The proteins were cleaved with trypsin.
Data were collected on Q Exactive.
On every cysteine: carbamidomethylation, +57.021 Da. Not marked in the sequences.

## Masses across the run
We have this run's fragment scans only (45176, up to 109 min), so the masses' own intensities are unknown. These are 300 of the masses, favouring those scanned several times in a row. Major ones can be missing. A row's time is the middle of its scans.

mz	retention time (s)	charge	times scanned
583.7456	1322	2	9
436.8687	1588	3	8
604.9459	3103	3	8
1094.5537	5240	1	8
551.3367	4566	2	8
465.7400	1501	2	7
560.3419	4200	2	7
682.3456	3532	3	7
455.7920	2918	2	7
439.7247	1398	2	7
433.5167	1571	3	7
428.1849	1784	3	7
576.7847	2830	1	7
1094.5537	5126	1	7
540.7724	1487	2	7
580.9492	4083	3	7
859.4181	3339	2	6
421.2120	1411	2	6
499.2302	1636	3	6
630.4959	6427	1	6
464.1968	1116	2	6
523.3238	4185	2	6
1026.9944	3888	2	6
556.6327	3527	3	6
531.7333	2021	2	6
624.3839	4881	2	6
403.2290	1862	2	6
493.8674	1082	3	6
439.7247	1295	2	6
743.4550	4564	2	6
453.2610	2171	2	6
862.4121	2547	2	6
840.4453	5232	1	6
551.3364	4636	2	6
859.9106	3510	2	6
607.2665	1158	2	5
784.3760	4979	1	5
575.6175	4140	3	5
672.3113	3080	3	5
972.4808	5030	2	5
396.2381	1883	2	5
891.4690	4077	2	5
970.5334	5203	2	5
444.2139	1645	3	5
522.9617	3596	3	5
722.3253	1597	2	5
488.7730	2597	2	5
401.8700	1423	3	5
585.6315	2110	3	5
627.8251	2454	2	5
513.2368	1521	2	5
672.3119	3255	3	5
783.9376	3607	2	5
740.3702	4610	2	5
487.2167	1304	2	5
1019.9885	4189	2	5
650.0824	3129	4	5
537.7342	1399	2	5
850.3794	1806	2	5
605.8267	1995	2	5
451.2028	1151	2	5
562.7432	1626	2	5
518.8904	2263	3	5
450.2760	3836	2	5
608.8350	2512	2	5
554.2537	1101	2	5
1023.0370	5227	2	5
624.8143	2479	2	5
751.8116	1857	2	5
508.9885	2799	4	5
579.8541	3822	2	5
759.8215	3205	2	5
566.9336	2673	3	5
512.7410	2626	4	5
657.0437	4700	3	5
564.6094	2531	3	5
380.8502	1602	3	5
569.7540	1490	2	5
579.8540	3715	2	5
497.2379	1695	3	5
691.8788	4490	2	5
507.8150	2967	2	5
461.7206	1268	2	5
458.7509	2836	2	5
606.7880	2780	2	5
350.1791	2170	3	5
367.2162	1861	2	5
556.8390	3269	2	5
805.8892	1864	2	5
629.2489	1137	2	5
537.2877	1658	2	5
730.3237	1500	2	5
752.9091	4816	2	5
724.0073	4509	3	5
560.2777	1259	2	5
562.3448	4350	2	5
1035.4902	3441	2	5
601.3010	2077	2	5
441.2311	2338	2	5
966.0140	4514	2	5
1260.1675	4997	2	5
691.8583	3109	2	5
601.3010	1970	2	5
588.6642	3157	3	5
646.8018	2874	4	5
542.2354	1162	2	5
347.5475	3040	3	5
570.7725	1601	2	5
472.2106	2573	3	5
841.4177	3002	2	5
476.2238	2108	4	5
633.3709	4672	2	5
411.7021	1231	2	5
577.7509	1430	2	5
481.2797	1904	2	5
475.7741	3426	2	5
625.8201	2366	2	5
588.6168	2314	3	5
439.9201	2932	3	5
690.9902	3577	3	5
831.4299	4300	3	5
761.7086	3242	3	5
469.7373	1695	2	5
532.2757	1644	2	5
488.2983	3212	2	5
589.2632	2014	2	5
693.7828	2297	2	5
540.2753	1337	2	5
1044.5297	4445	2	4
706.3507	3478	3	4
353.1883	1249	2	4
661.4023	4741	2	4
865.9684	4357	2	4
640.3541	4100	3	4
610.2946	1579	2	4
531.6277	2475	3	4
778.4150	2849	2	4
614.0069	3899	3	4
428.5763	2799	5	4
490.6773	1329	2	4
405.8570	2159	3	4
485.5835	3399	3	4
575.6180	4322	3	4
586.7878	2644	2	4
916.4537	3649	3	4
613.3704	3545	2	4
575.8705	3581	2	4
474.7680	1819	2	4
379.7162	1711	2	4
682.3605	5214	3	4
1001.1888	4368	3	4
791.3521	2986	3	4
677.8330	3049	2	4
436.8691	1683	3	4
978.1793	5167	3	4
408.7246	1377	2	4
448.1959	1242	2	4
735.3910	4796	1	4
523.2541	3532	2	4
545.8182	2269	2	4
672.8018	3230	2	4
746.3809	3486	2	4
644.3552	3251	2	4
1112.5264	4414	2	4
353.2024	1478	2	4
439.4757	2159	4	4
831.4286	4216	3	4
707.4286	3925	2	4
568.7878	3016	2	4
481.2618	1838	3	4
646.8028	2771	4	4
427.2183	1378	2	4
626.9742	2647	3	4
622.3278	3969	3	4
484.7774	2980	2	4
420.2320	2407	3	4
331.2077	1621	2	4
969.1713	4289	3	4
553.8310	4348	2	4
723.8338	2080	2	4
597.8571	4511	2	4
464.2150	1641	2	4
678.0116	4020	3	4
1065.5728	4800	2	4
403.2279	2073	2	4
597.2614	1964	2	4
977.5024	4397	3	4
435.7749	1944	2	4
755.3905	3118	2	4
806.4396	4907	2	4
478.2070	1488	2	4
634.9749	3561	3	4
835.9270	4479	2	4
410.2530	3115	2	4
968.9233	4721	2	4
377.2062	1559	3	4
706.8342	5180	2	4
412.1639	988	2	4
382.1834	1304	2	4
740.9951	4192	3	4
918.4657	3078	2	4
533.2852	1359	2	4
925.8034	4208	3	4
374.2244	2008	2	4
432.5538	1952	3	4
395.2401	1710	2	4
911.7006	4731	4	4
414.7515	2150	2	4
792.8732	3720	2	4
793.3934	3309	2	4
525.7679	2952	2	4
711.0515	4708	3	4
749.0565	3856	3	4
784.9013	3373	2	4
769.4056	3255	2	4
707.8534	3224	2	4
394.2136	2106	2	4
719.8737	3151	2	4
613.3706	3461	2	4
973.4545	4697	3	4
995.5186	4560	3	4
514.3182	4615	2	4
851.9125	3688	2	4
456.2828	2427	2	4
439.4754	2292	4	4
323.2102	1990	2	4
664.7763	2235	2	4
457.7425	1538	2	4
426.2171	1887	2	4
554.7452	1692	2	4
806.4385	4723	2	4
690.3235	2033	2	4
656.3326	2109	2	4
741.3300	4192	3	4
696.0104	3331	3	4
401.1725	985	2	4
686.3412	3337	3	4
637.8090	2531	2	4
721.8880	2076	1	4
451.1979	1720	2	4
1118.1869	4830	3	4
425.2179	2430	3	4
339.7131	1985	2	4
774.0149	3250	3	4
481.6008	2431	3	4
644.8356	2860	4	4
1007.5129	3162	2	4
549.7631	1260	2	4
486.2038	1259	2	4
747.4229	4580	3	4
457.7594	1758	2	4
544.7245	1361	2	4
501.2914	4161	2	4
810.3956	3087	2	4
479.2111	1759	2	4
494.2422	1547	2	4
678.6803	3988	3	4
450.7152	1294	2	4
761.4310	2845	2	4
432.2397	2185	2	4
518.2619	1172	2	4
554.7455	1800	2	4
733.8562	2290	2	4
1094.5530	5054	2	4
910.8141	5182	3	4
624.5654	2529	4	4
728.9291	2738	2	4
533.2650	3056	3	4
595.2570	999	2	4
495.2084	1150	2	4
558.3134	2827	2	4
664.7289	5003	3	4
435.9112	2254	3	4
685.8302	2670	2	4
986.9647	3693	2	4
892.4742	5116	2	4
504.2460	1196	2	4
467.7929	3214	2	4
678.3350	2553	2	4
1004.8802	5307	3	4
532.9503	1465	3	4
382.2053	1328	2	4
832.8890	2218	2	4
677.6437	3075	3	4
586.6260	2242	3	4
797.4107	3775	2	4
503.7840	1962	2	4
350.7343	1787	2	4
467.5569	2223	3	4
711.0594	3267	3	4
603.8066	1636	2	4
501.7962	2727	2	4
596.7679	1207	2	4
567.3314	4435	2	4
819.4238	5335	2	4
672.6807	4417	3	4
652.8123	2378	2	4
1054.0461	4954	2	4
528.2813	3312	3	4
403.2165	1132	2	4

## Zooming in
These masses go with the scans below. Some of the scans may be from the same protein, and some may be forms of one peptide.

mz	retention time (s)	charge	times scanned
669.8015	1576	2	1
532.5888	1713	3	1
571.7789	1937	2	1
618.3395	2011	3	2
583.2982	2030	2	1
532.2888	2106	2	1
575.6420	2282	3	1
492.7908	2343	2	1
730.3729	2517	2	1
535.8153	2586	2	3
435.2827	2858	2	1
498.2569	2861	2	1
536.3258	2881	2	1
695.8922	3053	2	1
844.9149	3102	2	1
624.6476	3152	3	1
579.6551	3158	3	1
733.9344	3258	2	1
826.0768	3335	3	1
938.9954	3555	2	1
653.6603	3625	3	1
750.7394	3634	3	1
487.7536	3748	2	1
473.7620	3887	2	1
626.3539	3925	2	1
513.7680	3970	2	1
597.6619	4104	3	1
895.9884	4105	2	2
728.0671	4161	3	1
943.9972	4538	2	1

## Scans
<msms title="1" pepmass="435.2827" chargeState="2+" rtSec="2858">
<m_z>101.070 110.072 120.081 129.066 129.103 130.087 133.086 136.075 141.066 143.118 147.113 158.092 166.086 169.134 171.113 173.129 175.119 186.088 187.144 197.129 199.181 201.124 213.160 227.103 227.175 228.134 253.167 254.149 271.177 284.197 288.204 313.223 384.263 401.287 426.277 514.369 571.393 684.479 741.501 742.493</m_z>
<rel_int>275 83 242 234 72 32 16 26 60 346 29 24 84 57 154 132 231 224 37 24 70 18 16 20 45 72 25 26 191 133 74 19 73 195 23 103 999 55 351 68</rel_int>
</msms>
Best candidate: GAGLGILIR
Confidence in the match: near certain
Other candidates: none close
Labelled peaks: y5+ = 571.393 | y7+ = 741.501 | int GL-CO = 143.118 | a2+ = 101.070 | b2+ = 129.066 | y1+ = 175.119 | b3+ = 186.088 | y3+ = 401.287 | y2-NH3+ = 271.177 | int GL = 171.113 | int LGI = 284.197 | y4+ = 514.369 | y2+ = 288.204 | y3-NH3+ = 384.263 | int GLG = 228.134 | int IL-CO = 199.181 | y6+ = 684.479 | int IL = 227.175 | a3+ = 158.092 | parent-H2O++ = 426.277

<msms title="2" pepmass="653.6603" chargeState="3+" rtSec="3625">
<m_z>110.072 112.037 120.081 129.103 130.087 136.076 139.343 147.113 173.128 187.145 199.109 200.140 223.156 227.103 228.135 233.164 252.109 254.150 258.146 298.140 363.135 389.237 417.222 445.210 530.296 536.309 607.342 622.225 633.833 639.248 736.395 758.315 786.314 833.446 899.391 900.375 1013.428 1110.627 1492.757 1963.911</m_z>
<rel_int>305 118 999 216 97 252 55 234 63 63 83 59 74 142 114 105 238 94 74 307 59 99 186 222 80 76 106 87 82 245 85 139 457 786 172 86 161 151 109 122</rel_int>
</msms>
Best candidate: NHQGSDFLNLPEAFLEK
Confidence in the match: near certain
Other candidates: none close
Labelled peaks: immonium F = 120.081 | y7+ = 833.446 | b7+ = 786.314 | int PEA = 298.140 | immonium H = 110.072 | b6+ = 639.248 | b2+ = 252.109 | y1+ = 147.113 | int PEAF = 445.210 | y1-H2O+ = 129.103 | y7++ = 417.222 | b8+ = 899.391 | b9+ = 1013.428 | int PE = 227.103 | a7+ = 758.315 | int LN = 228.135 | y5+ = 607.342 | y3+ = 389.237 | y1-NH3+ = 130.087 | b6-NH3+ = 622.225 | y6+ = 736.395 | int PE-CO = 199.109 | y4+ = 536.309 | y2-H2O+ = 258.146 | int LN-CO = 200.140 | b3-NH3+ = 363.135

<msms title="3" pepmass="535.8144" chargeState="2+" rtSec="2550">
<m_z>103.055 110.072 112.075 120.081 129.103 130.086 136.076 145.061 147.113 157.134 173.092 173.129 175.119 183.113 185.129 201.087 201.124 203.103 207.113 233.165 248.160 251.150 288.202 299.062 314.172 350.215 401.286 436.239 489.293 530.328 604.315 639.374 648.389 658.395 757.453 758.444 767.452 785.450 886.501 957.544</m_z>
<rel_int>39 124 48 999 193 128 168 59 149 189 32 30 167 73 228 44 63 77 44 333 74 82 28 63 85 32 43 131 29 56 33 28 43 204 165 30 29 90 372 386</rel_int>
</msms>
Best candidate: IAEVQELIR
Confidence in the match: near certain
Other candidates: none close
Labelled peaks: y8+ = 957.544 | y7+ = 886.501 | b2+ = 185.129 | y5+ = 658.395 | a2+ = 157.134 | y1+ = 175.119 | y6+ = 757.453 | b3+ = 314.172 | y4+ = 530.328 | y3+ = 401.286 | y2+ = 288.202

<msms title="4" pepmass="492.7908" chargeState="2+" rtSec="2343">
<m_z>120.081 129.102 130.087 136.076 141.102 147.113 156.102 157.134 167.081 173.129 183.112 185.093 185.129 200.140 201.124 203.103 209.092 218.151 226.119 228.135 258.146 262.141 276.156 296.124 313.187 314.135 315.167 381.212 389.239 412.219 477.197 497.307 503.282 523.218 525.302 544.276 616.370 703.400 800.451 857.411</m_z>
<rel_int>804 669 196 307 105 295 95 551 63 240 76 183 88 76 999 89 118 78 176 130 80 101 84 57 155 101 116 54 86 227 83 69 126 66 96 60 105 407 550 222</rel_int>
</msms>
Best candidate: ALPSINIEK
Confidence in the match: near certain
Other candidates: none close
Labelled peaks: y1-H2O+ = 129.102 | a2+ = 157.134 | y7+ = 800.451 | y6+ = 703.400 | y1+ = 147.113 | int PSIN = 412.219 | y1-NH3+ = 130.087 | y4+ = 503.282 | int SIN = 315.167 | y5+ = 616.370 | int PSINI = 525.302 | b2+ = 185.129 | y3+ = 389.239 | y2+ = 276.156 | y2-H2O+ = 258.146

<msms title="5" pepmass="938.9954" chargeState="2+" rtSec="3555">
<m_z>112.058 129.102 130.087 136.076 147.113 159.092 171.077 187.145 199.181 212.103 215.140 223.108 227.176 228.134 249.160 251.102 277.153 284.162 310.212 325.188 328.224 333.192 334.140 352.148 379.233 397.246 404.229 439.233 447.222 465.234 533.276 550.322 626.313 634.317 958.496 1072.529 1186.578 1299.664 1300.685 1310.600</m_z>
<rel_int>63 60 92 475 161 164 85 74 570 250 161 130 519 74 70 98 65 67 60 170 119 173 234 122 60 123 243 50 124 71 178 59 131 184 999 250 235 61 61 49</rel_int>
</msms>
Best candidate: LLTSYLNNPNLTEAWK
Confidence in the match: near certain
Other candidates: none close
Labelled peaks: y8+ = 958.496 | a2+ = 199.181 | b2+ = 227.176 | immonium Y = 136.076 | y9+ = 1072.529 | int NP = 212.103 | y3+ = 404.229 | y10+ = 1186.578 | int TSY-H2O = 334.140 | y5+ = 634.317 | y4+ = 533.276 | y2+ = 333.192 | int PNL = 325.188 | immonium W = 159.092 | int LT = 215.140 | y1+ = 147.113 | int PNLTEA = 626.313 | int SY-CO = 223.108 | b4-H2O+ = 397.246 | int TSY = 352.148 | b3+ = 328.224 | int SY = 251.102 | y1-NH3+ = 130.087 | int LN = 228.134 | int LT-CO = 187.145 | int LTSY = 465.234 | int YL-CO = 249.160 | int YL = 277.153 | y11+ = 1299.664 | b3-H2O+ = 310.212 | y1-H2O+ = 129.102 | int LNNP = 439.233

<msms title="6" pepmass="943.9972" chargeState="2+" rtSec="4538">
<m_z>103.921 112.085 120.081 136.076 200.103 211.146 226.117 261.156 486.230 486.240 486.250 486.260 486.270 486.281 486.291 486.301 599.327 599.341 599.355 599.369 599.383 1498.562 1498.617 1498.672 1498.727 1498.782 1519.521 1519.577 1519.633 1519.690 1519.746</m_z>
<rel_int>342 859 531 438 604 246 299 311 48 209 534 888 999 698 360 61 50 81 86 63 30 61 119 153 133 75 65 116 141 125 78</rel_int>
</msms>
Best candidate: AQTGIDEFLAELLPQNK
Confidence in the match: likely
Other candidates: none close
Labelled peaks: y4+ = 486.270 | b2+ = 200.103 | immonium F = 120.081 | y2+ = 261.156 | y5+ = 599.355 | b14+ = 1498.782

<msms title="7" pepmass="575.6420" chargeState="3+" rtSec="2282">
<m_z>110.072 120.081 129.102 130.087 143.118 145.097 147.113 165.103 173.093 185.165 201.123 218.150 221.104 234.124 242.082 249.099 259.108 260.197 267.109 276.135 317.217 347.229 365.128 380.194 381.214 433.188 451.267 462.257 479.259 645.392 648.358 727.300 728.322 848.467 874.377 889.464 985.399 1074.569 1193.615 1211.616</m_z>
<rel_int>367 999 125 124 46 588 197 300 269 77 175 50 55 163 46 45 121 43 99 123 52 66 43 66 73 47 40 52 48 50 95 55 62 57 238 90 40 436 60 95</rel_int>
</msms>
Best candidate: TAVIEHPETVSVDSLK
Confidence in the match: near certain
Other candidates: none close
Labelled peaks: a2+ = 145.097 | y10+ = 1074.569 | immonium H = 110.072 | b2+ = 173.093 | y1+ = 147.113 | int TV = 201.123 | y1-H2O+ = 129.102 | y1-NH3+ = 130.087 | int EH = 267.109 | y6+ = 648.358 | y3+ = 347.229 | int IEH = 380.194 | y11-H2O+ = 1193.615 | y8+ = 848.467 | y4+ = 462.257 | int VIEH = 479.259 | int EH-H2O = 249.099 | y2+ = 260.197

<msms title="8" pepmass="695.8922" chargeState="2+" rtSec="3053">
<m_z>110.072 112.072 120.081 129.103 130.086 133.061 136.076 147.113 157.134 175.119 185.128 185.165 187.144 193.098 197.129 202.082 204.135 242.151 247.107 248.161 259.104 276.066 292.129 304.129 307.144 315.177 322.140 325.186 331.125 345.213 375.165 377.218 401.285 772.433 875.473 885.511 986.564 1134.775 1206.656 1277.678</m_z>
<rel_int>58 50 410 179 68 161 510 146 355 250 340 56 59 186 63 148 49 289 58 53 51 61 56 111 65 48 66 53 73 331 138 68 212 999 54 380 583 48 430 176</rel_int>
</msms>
Best candidate: IAGYTLGQADILR
Confidence in the match: near certain
Other candidates: none close
Labelled peaks: y7+ = 772.433 | y9+ = 986.564 | immonium Y = 136.076 | y11+ = 1206.656 | y8+ = 885.511 | a2+ = 157.134 | b2+ = 185.128 | b3+ = 242.151 | y1+ = 175.119 | y3+ = 401.285 | y12+ = 1277.678 | int GYT-H2O = 304.129 | int GYT = 322.140 | int AGY = 292.129 | b9+ = 875.473

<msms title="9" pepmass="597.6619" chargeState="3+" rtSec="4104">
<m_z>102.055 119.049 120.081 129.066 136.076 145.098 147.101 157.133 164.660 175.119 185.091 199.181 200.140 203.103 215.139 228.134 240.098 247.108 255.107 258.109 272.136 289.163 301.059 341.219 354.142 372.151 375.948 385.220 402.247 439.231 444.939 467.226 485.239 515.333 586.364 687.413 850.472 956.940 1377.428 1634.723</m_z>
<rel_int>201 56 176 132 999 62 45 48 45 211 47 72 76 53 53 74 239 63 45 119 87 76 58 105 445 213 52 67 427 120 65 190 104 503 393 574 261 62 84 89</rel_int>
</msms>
Best candidate: EQNLILTEYTALLNR
Confidence in the match: near certain
Other candidates: none close
Labelled peaks: immonium Y = 136.076 | y6+ = 687.413 | y4+ = 515.333 | b3-H2O+ = 354.142 | y3+ = 402.247 | y5+ = 586.364 | y7+ = 850.472 | b2-H2O+ = 240.098 | b3+ = 372.151 | y1+ = 175.119 | a1+ = 102.055 | b4-H2O+ = 467.226 | b2+ = 258.109 | int NLI = 341.219 | b4+ = 485.239 | y2-NH3+ = 272.136 | y2+ = 289.163 | int NL-CO = 200.140 | int NL = 228.134 | y3-NH3+ = 385.220 | int LT = 215.139

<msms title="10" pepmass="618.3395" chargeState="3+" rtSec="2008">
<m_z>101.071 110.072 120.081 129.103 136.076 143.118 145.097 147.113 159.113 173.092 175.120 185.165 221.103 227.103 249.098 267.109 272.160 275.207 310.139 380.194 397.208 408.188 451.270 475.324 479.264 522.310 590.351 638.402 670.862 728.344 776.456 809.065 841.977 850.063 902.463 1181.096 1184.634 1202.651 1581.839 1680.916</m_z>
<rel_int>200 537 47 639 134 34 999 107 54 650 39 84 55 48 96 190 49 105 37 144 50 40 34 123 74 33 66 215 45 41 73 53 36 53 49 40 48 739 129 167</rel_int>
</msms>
Relative to scan 7, the neutral mass is about 128.09 Da heavier. The peaks in common include scan 7's b2+ and y1+. Shifted by that mass: that scan's y3+ to 475.324 (y4+ here), y4+ to 590.351 (y5+ here), y6+ to 776.456 (y7+ here), y10+ to 1202.651 (y11+ here).
Best candidate: TAVIEHPETVSVDSLKK
Confidence in the match: near certain
Other candidates: none close
Labelled peaks: a2+ = 145.097 | y11+ = 1202.651 | b2+ = 173.092 | y1-H2O+ = 129.103 | immonium H = 110.072 | int EH = 267.109 | y15+ = 1680.916 | int IEH = 380.194 | y14+ = 1581.839 | y4+ = 475.324 | y1+ = 147.113 | y2+ = 275.207 | int EH-H2O = 249.098 | int VIEH = 479.264 | y7+ = 776.456 | y5+ = 590.351 | b3+ = 272.160 | int PE = 227.103

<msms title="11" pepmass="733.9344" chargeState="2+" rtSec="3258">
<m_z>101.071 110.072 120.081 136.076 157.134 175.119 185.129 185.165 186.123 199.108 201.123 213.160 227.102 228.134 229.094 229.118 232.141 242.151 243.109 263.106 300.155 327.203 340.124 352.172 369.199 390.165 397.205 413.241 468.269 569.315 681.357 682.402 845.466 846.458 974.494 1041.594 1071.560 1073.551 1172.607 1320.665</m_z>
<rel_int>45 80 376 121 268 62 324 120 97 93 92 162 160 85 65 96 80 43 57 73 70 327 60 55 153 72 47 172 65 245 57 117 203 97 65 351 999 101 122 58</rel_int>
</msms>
Best candidate: VLNVPLADVNAITK
Confidence in the match: toss-up
Other candidates: none close
Labelled peaks: y10+ = 1041.594 | b3+ = 327.203 | b2+ = 213.160 | a2+ = 185.165
Likely also present: LAIDIQNNFTPEYITVHGR, charge 3, m/z 734.39; its peaks: y1+ = 175.119 | b2+ = 185.129 | y2+ = 232.141 | y3+ = 369.199 | b4+ = 413.241 | y4+ = 468.269 | y5+ = 569.315 | y6+ = 682.402 | y7+ = 845.466 | y9+ = 1071.560 | y10+ = 1172.607

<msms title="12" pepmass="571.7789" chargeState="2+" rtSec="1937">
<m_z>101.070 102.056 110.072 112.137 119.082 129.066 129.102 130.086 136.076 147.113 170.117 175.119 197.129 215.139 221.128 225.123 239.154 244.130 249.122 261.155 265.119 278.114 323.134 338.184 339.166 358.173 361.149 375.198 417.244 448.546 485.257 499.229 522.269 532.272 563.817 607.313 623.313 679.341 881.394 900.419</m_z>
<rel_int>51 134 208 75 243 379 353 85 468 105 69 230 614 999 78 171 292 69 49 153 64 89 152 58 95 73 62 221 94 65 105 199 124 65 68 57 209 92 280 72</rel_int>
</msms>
Best candidate: EINYTFNNK
Confidence in the match: near certain
Other candidates: none close
Labelled peaks: a2+ = 215.139 | immonium Y = 136.076 | y1-H2O+ = 129.102 | y3+ = 375.198 | y5+ = 623.313 | b2-H2O+ = 225.123 | y2+ = 261.155 | a1+ = 102.056 | y4+ = 522.269 | y1+ = 147.113 | b3-H2O+ = 339.166 | int NY = 278.114 | y1-NH3+ = 130.086 | int TF-CO = 221.128 | y3-NH3+ = 358.173 | y7+ = 900.419 | y2-NH3+ = 244.130 | int YT = 265.119 | int TF = 249.122
Likely also present: TCSDFDIER, charge 2, m/z 571.74; its peaks: y1+ = 175.119 | y3+ = 417.244 | y4+ = 532.272 | y5+ = 679.341 | y7+ = 881.394

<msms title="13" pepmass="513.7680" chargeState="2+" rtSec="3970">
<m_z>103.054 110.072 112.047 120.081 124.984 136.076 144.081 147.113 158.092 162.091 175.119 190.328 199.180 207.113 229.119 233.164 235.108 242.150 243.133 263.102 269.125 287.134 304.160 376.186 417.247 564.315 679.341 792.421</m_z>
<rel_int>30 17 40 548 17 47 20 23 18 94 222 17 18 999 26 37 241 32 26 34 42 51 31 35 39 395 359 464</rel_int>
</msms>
Best candidate: SFLDFLER
Confidence in the match: near certain
Other candidates: none close
Labelled peaks: a2+ = 207.113 | immonium F = 120.081 | y6+ = 792.421 | y4+ = 564.315 | y5+ = 679.341 | b2+ = 235.108 | y1+ = 175.119 | y2-NH3+ = 287.134 | y3+ = 417.247 | int FLD = 376.186 | int DF = 263.102 | y2+ = 304.160 | int LE = 243.133 | int LD = 229.119 | y1-NH3+ = 158.092

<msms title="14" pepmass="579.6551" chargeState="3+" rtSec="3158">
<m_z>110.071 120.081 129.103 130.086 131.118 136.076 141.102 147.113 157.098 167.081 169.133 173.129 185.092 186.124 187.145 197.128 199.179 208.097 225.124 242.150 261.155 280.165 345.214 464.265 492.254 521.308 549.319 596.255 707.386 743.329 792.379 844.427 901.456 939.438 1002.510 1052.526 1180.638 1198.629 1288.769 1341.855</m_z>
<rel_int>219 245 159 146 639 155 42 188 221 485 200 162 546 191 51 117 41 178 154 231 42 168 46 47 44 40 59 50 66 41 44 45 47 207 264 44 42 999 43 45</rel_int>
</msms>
Best candidate: LQPSIPVTGHWNFIK
Confidence in the match: near certain
Other candidates: none close
Labelled peaks: y10+ = 1198.629 | y8+ = 1002.510 | immonium F = 120.081 | b2+ = 242.150 | immonium H = 110.071 | y1+ = 147.113 | y1-H2O+ = 129.103 | b2-NH3+ = 225.124 | y1-NH3+ = 130.086 | y5+ = 707.386 | y7+ = 901.456 | int PVTGH = 492.254 | y10-H2O+ = 1180.638 | y4++ = 261.155 | y4+ = 521.308

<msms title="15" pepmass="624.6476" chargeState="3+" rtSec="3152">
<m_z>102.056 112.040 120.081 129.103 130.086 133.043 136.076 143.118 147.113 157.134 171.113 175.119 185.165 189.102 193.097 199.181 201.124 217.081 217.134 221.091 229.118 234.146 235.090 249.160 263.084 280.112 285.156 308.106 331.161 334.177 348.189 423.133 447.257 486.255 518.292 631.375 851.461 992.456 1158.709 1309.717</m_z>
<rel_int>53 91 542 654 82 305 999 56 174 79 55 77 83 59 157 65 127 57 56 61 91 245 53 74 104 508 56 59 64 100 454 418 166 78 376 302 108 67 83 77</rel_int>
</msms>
Best candidate: CFDIKEEVGYLAVNSK
Confidence in the match: near certain
Other candidates: none close
Labelled peaks: immonium Y = 136.076 | y1-H2O+ = 129.103 | immonium F = 120.081 | a2+ = 280.112 | y3+ = 348.189 | b3+ = 423.133 | y5+ = 518.292 | a1+ = 133.043 | y6+ = 631.375 | y2+ = 234.146 | y1+ = 147.113 | y4+ = 447.257 | int GY-CO = 193.097 | int DI-CO = 201.124 | y8+ = 851.461 | int GYL = 334.177 | int DI = 229.118 | y1-NH3+ = 130.086 | int DIKE = 486.255 | y3-NH3+ = 331.161 | int GY = 221.091 | b2+ = 308.106 | int AVN = 285.156 | int AV-CO = 143.118 | int AV = 171.113 | immonium E = 102.056

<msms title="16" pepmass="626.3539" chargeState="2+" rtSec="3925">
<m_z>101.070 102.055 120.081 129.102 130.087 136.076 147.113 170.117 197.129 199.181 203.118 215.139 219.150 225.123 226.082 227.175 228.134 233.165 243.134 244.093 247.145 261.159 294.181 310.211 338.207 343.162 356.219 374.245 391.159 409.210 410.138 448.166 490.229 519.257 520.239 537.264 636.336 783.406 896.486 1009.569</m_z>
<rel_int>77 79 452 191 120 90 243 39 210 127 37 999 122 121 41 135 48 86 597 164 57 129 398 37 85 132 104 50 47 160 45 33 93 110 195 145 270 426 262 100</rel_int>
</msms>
Best candidate: ELLLFVQDFK
Confidence in the match: near certain
Other candidates: none close
Labelled peaks: a2+ = 215.139 | b2+ = 243.134 | immonium F = 120.081 | y6+ = 783.406 | y2+ = 294.181 | y5+ = 636.336 | y7+ = 896.486 | y1+ = 147.113 | y4-NH3+ = 520.239 | y1-H2O+ = 129.102 | int QD = 244.093 | y3+ = 409.210 | y4+ = 537.264 | int LL = 227.175 | int VQD = 343.162 | int LF = 261.159 | int LL-CO = 199.181 | int FV-CO = 219.150 | b2-H2O+ = 225.123 | y1-NH3+ = 130.087 | y4-H2O+ = 519.257 | b3+ = 356.219 | y8+ = 1009.569 | int FVQD = 490.229 | int LF-CO = 233.165 | b3-H2O+ = 338.207 | a1+ = 102.055 | immonium Q = 101.070 | int FV = 247.145 | int LLF = 374.245 | int VQ = 228.134 | int QDF = 391.159

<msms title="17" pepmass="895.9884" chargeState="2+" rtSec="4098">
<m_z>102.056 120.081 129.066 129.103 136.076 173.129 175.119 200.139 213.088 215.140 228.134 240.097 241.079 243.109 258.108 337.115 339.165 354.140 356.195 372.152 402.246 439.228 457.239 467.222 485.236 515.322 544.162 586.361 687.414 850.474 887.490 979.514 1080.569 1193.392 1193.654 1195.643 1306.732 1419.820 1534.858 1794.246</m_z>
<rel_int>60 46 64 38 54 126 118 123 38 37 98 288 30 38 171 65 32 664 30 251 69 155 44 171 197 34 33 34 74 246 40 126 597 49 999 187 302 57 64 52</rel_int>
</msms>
Same neutral mass as scan 9, at another charge and at about the same time. Recurring here: scan 9's b2+, b3+, b4+, y1+, y3+, y5+, y6+ and y7+.
Best candidate: EQNLILTEYTALLNR
Confidence in the match: near certain
Other candidates: none close
Labelled peaks: y10+ = 1193.654 | b3-H2O+ = 354.140 | y9+ = 1080.569 | y11+ = 1306.732 | b2-H2O+ = 240.097 | b3+ = 372.152 | y7+ = 850.474 | b4+ = 485.236 | b4-H2O+ = 467.222 | b2+ = 258.108 | y8+ = 979.514 | int NL-CO = 200.139 | y1+ = 175.119 | int NL = 228.134 | y6+ = 687.414 | y3+ = 402.246 | a1+ = 102.056 | y12+ = 1419.820 | immonium Y = 136.076 | a4+ = 457.239 | int QN = 243.109 | int LT = 215.140 | y5+ = 586.361 | int QNL = 356.195 | b2-NH3+ = 241.079

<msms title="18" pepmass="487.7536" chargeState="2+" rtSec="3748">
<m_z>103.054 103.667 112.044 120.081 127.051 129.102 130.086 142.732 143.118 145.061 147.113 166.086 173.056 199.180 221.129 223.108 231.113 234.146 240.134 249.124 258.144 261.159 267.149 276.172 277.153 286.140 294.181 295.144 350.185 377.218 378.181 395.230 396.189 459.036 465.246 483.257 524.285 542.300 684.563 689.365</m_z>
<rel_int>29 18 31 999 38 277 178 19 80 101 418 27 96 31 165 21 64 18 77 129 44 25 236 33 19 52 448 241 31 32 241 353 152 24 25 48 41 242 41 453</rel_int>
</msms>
Best candidate: DGIFFTFK
Confidence in the match: near certain
Other candidates: none close
Labelled peaks: immonium F = 120.081 | y5+ = 689.365 | y2+ = 294.181 | y1+ = 147.113 | y3+ = 395.230 | y1-H2O+ = 129.102 | y4+ = 542.300 | int FFT-H2O = 378.181 | int FF = 295.144 | int FF-CO = 267.149 | y1-NH3+ = 130.086 | int FT-CO = 221.129 | int FFT = 396.189 | int FT = 249.124 | a2+ = 145.061 | b2+ = 173.056 | int FT-H2O = 231.113 | b3+ = 286.140 | a3+ = 258.144 | y4-H2O+ = 524.285 | y2-H2O+ = 276.172 | y3-H2O+ = 377.218 | int GIFF = 465.246 | int IF = 261.159 | y2-NH3+ = 277.153

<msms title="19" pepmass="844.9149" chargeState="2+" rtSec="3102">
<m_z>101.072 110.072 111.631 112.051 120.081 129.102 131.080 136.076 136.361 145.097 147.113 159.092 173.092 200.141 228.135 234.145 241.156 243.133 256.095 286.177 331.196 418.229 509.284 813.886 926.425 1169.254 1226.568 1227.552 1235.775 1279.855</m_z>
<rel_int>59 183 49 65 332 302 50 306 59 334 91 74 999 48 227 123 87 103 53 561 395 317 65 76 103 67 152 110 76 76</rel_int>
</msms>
Best candidate: TALLSNVDFM[Oxidation]YSPSK
Confidence in the match: very likely
Other candidates: none close
Labelled peaks: b2+ = 173.092 | b3+ = 286.177 | y3+ = 331.196 | a2+ = 145.097 | immonium F = 120.081 | y4+ = 418.229 | immonium Y = 136.076 | y1-H2O+ = 129.102 | y11-CH4SO+ = 1226.568 | y2+ = 234.145 | y8-CH4SO+ = 926.425 | y1+ = 147.113

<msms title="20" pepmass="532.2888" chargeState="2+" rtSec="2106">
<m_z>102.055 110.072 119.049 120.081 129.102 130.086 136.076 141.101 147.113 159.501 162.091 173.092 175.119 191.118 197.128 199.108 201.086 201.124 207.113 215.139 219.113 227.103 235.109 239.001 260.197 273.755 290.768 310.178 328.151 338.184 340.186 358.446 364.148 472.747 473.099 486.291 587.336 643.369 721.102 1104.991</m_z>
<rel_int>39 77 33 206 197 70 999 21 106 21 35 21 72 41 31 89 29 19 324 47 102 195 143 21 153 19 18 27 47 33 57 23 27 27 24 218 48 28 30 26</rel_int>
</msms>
Best candidate: YAEITPEIK
Confidence in the match: near certain
Other candidates: none close
Labelled peaks: immonium Y = 136.076 | a2+ = 207.113 | y4+ = 486.291 | y1-H2O+ = 129.102 | int PE = 227.103 | y2+ = 260.197 | b2+ = 235.109 | y1+ = 147.113 | int TP = 199.108 | y1-NH3+ = 130.086 | int PEI = 340.186 | y5+ = 587.336 | int IT = 215.139 | int TPE = 328.151 | immonium E = 102.055 | int IT-H2O = 197.128 | int AE = 201.086 | b3+ = 364.148 | int AE-CO = 173.092

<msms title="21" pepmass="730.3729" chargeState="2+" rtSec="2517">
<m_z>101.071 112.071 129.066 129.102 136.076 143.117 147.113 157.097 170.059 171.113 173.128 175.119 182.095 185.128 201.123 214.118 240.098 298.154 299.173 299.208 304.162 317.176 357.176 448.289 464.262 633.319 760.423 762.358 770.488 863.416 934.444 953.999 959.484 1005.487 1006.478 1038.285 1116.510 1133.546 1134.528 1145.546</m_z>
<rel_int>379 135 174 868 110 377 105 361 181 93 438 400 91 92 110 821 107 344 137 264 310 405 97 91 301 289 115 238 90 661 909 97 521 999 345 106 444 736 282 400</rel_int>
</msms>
Best candidate: GVGLQAATELSEER
Confidence in the match: near certain
Other candidates: none close
Labelled peaks: y9+ = 1005.487 | y8+ = 934.444 | a2+ = 129.102 | b3+ = 214.118 | y10+ = 1133.546 | y7+ = 863.416 | y10-NH3+ = 1116.510 | int LS-CO = 173.128 | y1+ = 175.119 | immonium Q = 101.071 | int GL-CO = 143.117 | b2+ = 157.097 | y2+ = 304.162 | y5+ = 633.319 | y6+ = 762.358 | int GLQ = 299.173 | int LS = 201.123 | int GL = 171.113

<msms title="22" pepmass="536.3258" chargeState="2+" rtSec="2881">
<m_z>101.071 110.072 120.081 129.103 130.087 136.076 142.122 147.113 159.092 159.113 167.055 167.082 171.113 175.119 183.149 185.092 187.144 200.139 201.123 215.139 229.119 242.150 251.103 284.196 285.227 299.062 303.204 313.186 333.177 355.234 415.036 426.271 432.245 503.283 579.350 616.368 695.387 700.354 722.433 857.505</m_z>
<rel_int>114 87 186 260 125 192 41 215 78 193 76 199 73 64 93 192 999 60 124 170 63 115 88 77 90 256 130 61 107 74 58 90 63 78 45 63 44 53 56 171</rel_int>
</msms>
Best candidate: TLAGIIAVADK
Confidence in the match: near certain
Other candidates: none close
Labelled peaks: a2+ = 187.144 | y1-H2O+ = 129.103 | y1+ = 147.113 | y9+ = 857.505 | b2+ = 215.139 | y1-NH3+ = 130.087 | int LAG = 242.150 | y3+ = 333.177 | y5+ = 503.283 | int GII = 284.196 | int LAGI = 355.234 | y6+ = 616.368 | y4+ = 432.245

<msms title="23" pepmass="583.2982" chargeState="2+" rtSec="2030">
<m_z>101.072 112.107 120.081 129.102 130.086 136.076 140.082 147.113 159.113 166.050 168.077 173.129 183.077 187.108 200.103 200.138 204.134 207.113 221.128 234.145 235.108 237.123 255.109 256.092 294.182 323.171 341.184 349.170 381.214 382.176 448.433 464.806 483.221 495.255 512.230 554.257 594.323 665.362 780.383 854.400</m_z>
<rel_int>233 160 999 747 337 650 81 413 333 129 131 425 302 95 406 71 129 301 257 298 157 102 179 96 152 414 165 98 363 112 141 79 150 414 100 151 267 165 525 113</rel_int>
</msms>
Best candidate: QGSIDAVNSFK
Confidence in the match: near certain
Other candidates: none close
Labelled peaks: immonium F = 120.081 | y1-H2O+ = 129.102 | y7+ = 780.383 | y4+ = 495.255 | y1+ = 147.113 | y3+ = 381.214 | y1-NH3+ = 130.086 | int SF-CO = 207.113 | y5+ = 594.323 | a1+ = 101.072 | b3-H2O+ = 255.109 | y6+ = 665.362 | int SF = 235.108 | y2+ = 294.182 | b6-H2O+ = 554.257 | b5-H2O+ = 483.221 | b2-H2O+ = 168.077 | b9-H2O+ = 854.400 | b3-NH3+ = 256.092

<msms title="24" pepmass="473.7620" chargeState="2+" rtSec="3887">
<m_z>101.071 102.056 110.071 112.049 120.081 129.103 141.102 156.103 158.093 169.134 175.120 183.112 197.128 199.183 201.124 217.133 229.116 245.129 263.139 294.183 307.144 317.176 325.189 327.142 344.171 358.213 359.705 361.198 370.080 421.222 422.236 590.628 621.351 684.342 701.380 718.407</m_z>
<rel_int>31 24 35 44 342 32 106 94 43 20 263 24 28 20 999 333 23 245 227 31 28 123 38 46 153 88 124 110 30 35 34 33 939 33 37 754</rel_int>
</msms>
Best candidate: DIPFLWR
Confidence in the match: toss-up
Other candidates: none close
Labelled peaks: a2+ = 201.124 | y4+ = 621.351 | y5+ = 718.407 | immonium F = 120.081 | int PF-CO = 217.133 | y1+ = 175.120 | int PF = 245.129 | y2-NH3+ = 344.171 | y5++ = 359.705 | y2+ = 361.198 | int IPF = 358.213 | y1-NH3+ = 158.093 | y5-NH3+ = 701.380 | b2+ = 229.116

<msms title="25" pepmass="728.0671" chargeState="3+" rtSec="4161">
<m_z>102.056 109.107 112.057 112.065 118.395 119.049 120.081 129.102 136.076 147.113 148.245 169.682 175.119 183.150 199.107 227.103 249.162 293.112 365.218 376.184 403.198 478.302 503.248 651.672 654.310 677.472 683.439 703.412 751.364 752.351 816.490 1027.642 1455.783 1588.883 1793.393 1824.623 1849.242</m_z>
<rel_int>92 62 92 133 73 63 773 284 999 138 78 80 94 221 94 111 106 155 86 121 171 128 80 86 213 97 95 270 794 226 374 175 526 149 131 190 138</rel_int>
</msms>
Best candidate: IPQPGPILPIYEIPEGFSSK
Confidence in the match: very likely
Other candidates: none close
Labelled peaks: immonium Y = 136.076 | y7+ = 751.364 | immonium F = 120.081 | b8+ = 816.490 | y1-H2O+ = 129.102 | b7+ = 703.412 | a2+ = 183.150 | y6+ = 654.310 | int YE = 293.112 | y1+ = 147.113 | int PGPIL = 478.302 | y7++ = 376.184 | int PE = 227.103 | int PE-CO = 199.107 | immonium E = 102.056 | int PGPI = 365.218 | int PIYE = 503.248

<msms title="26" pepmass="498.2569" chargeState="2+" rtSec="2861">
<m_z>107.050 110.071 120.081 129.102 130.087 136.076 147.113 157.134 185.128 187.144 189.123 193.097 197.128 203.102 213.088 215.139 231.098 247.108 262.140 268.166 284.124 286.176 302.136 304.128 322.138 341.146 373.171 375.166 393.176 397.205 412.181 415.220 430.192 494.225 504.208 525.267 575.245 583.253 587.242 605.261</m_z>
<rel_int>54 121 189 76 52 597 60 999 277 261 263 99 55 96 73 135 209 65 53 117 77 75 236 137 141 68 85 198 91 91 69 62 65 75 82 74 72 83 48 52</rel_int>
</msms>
Best candidate: AITEAGYTIG
Confidence in the match: very likely
Other candidates: none close
Labelled peaks: a2+ = 157.134 | immonium Y = 136.076 | b2+ = 185.128 | y2+ = 189.123 | int IT-CO = 187.144 | int TEA = 302.136 | int TE = 231.098 | int GYT = 322.138 | int GYT-H2O = 304.128 | int IT = 215.139 | b3-H2O+ = 268.166 | int TE-CO = 203.102 | int AGYT = 393.176 | b4-H2O+ = 397.205 | int TEA-H2O = 284.124 | b3+ = 286.176 | b6-H2O+ = 525.267 | int TE-H2O = 213.088 | b4+ = 415.220 | int IT-H2O = 197.128

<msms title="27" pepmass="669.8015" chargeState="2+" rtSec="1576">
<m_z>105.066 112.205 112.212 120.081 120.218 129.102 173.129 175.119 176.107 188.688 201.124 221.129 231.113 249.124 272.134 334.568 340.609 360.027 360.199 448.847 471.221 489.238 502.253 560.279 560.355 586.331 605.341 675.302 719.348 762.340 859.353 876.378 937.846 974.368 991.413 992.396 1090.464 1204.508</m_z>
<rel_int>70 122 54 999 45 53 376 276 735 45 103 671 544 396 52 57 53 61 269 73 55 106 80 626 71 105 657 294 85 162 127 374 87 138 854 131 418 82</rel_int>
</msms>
Best candidate: FTVDNSDAEANR
Confidence in the match: near certain
Other candidates: none close
Labelled peaks: immonium F = 120.081 | y9+ = 991.413 | a2+ = 221.129 | y5+ = 560.279 | b2-H2O+ = 231.113 | y10+ = 1090.464 | b2+ = 249.124 | int TV-CO = 173.129 | y8+ = 876.378 | y6+ = 675.302 | y1+ = 175.119 | y3+ = 360.199 | y7+ = 762.340 | y9-NH3+ = 974.368 | y8-NH3+ = 859.353 | y4+ = 489.238 | int TV = 201.124 | y2-NH3+ = 272.134

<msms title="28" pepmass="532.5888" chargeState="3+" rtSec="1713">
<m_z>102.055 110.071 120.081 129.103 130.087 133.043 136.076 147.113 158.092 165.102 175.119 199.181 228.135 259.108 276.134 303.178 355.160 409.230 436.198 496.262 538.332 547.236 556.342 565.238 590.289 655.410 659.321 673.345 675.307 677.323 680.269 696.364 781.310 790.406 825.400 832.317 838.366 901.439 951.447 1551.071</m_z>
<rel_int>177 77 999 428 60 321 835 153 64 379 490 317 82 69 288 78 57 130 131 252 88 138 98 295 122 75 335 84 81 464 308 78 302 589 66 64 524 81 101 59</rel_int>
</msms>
Best candidate: KLNVTVCTDETCR
Confidence in the match: near certain
Other candidates: none close
Labelled peaks: y1+ = 175.119 | immonium C(cam) = 133.043 | y5+ = 680.269 | y6+ = 781.310 | y4+ = 565.238 | immonium E = 102.055 | y4-H2O+ = 547.236 | y3+ = 436.198 | b5+ = 556.342 | b5-H2O+ = 538.332 | b6+ = 655.410 | y1-NH3+ = 158.092

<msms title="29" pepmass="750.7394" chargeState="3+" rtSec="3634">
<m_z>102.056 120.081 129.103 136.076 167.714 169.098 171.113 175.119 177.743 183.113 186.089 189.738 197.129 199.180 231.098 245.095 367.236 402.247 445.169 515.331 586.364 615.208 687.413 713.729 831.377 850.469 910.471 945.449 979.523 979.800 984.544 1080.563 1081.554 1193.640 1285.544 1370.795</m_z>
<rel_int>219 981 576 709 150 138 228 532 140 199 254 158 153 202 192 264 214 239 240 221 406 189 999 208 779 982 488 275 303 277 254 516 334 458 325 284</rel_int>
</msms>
Compared with scan 9, the neutral mass is about 459.23 Da heavier. The peaks in common include scan 9's y1+, y3+, y4+, y5+, y6+ and y7+. Shifted by that mass: that scan's b3+ to 831.377 (b7+ here).
Best candidate: ETTKEQNLILTEYTALLNR
Confidence in the match: near certain
Other candidates: none close
Labelled peaks: y6+ = 687.413 | y7+ = 850.469 | b7+ = 831.377 | immonium Y = 136.076 | y1+ = 175.119 | y9+ = 1080.563 | y10+ = 1193.640 | y5+ = 586.364 | y8+ = 979.523 | y3+ = 402.247 | y4+ = 515.331 | a1+ = 102.056 | b2+ = 231.098

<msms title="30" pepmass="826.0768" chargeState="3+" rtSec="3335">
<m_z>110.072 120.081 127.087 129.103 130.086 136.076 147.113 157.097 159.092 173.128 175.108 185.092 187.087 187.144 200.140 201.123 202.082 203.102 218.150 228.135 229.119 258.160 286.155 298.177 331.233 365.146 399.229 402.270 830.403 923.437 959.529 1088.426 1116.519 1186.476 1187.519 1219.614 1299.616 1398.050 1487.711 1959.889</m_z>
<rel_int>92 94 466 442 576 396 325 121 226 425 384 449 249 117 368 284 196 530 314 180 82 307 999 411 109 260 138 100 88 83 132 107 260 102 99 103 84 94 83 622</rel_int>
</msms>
Best candidate: TTLTVNGMACAHCVSIVEEALAK via the M+1 peak
Confidence in the match: very likely
Other candidates: none close
Labelled peaks: y18+ = 1959.889 | y1-NH3+ = 130.086 | b2+ = 203.102 | b2-H2O+ = 185.092 | y1-H2O+ = 129.103 | b3-H2O+ = 298.177 | a2+ = 175.108 | y2-H2O+ = 200.140 | y1+ = 147.113 | y2+ = 218.150 | y2-NH3+ = 201.123 | b4-H2O+ = 399.229 | y9+ = 959.529 | y3+ = 331.233 | y4+ = 402.270 | immonium H = 110.072 | y17++ = 923.437 | int VE = 229.119

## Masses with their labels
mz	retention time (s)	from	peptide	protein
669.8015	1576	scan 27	FTVDNSDAEANR	Transglutaminase-like domain-containing protein (S5ZZX4)
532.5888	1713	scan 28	KLNVTVCTDETCR	Uncharacterized protein (S5ZXX2)
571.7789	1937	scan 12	EINYTFNNK	Transglutaminase-like domain-containing protein (S5ZZX4)
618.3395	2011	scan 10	TAVIEHPETVSVDSLKK	P-type Cu(2+) transporter (S5ZY36)
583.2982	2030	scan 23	QGSIDAVNSFK	P-type Cu(2+) transporter (S5ZY36)
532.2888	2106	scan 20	YAEITPEIK	dnaE
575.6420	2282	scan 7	TAVIEHPETVSVDSLK	P-type Cu(2+) transporter (S5ZY36)
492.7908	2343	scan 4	ALPSINIEK	Uncharacterized protein (S5ZXX2)
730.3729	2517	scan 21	GVGLQAATELSEER	dnaE
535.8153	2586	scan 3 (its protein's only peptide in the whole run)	IAEVQELIR	DUF304 domain-containing protein (S5ZWN2) (rests on one peptide)
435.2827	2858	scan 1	GAGLGILIR	P-type Cu(2+) transporter (S5ZY36)
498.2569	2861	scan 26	AITEAGYTIG	P-type Cu(2+) transporter (S5ZY36)
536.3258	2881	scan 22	TLAGIIAVADK	P-type Cu(2+) transporter (S5ZY36)
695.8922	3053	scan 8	IAGYTLGQADILR	dnaE
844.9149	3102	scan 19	TALLSNVDFM[Oxidation]YSPSK	Transglutaminase-like domain-containing protein (S5ZZX4)
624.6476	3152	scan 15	CFDIKEEVGYLAVNSK	Uncharacterized protein (S5ZXX2)
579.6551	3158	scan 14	LQPSIPVTGHWNFIK	Uncharacterized protein (S5ZXX2)
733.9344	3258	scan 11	VLNVPLADVNAITK (uncertain)	dnaE, if the peptide is right
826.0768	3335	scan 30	TTLTVNGMACAHCVSIVEEALAK via the M+1 peak	P-type Cu(2+) transporter (S5ZY36)
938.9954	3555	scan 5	LLTSYLNNPNLTEAWK	Transglutaminase-like domain-containing protein (S5ZZX4)
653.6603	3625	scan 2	NHQGSDFLNLPEAFLEK	Transglutaminase-like domain-containing protein (S5ZZX4)
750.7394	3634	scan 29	ETTKEQNLILTEYTALLNR	Uncharacterized protein (S5ZXX2)
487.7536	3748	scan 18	DGIFFTFK	Uncharacterized protein (S5ZXX2)
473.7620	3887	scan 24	DIPFLWR (uncertain)	Transglutaminase-like domain-containing protein (S5ZZX4), if the peptide is right
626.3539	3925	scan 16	ELLLFVQDFK	Transglutaminase-like domain-containing protein (S5ZZX4)
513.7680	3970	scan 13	SFLDFLER	dnaE
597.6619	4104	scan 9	EQNLILTEYTALLNR	Uncharacterized protein (S5ZXX2)
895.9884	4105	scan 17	EQNLILTEYTALLNR	Uncharacterized protein (S5ZXX2)
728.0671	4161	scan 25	IPQPGPILPIYEIPEGFSSK	dnaE
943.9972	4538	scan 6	AQTGIDEFLAELLPQNK (uncertain)	P-type Cu(2+) transporter (S5ZY36), if the peptide is right

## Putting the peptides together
- Scans 1, 7, 10, 22, 23, 26 and 30: 7 peptides of P-type Cu(2+) transporter (TPE_0417, S5ZY36, Treponema pedis). These scans cover residues 422-430, 576-586, 589-599, 789-811 and 825-851 of its 851 residues. Scan 6 may belong here too.
- Scans 2, 5, 12, 16, 19 and 27: 6 peptides of Transglutaminase-like domain-containing protein (TPE_1438, S5ZZX4, Treponema pedis). These scans cover residues 107-121, 194-202, 206-217, 226-241, 280-289 and 293-309 of its 403 residues. Scan 24 may belong here too.
- Scans 4, 9, 14, 15, 17, 18, 28 and 29: 7 peptides of Uncharacterized protein (TPE_0327, S5ZXX2, Treponema pedis). These scans cover residues 21-39, 92-107, 110-124, 128-140, 158-165 and 183-191 of its 223 residues.
- Scans 8, 13, 20, 21 and 25: 5 peptides of DNA polymerase III subunit alpha (dnaE, S5ZTB4, Treponema pedis). These scans cover residues 278-297, 313-321, 692-704, 835-848 and 856-863 of its 1149 residues. Scan 11 may belong here too.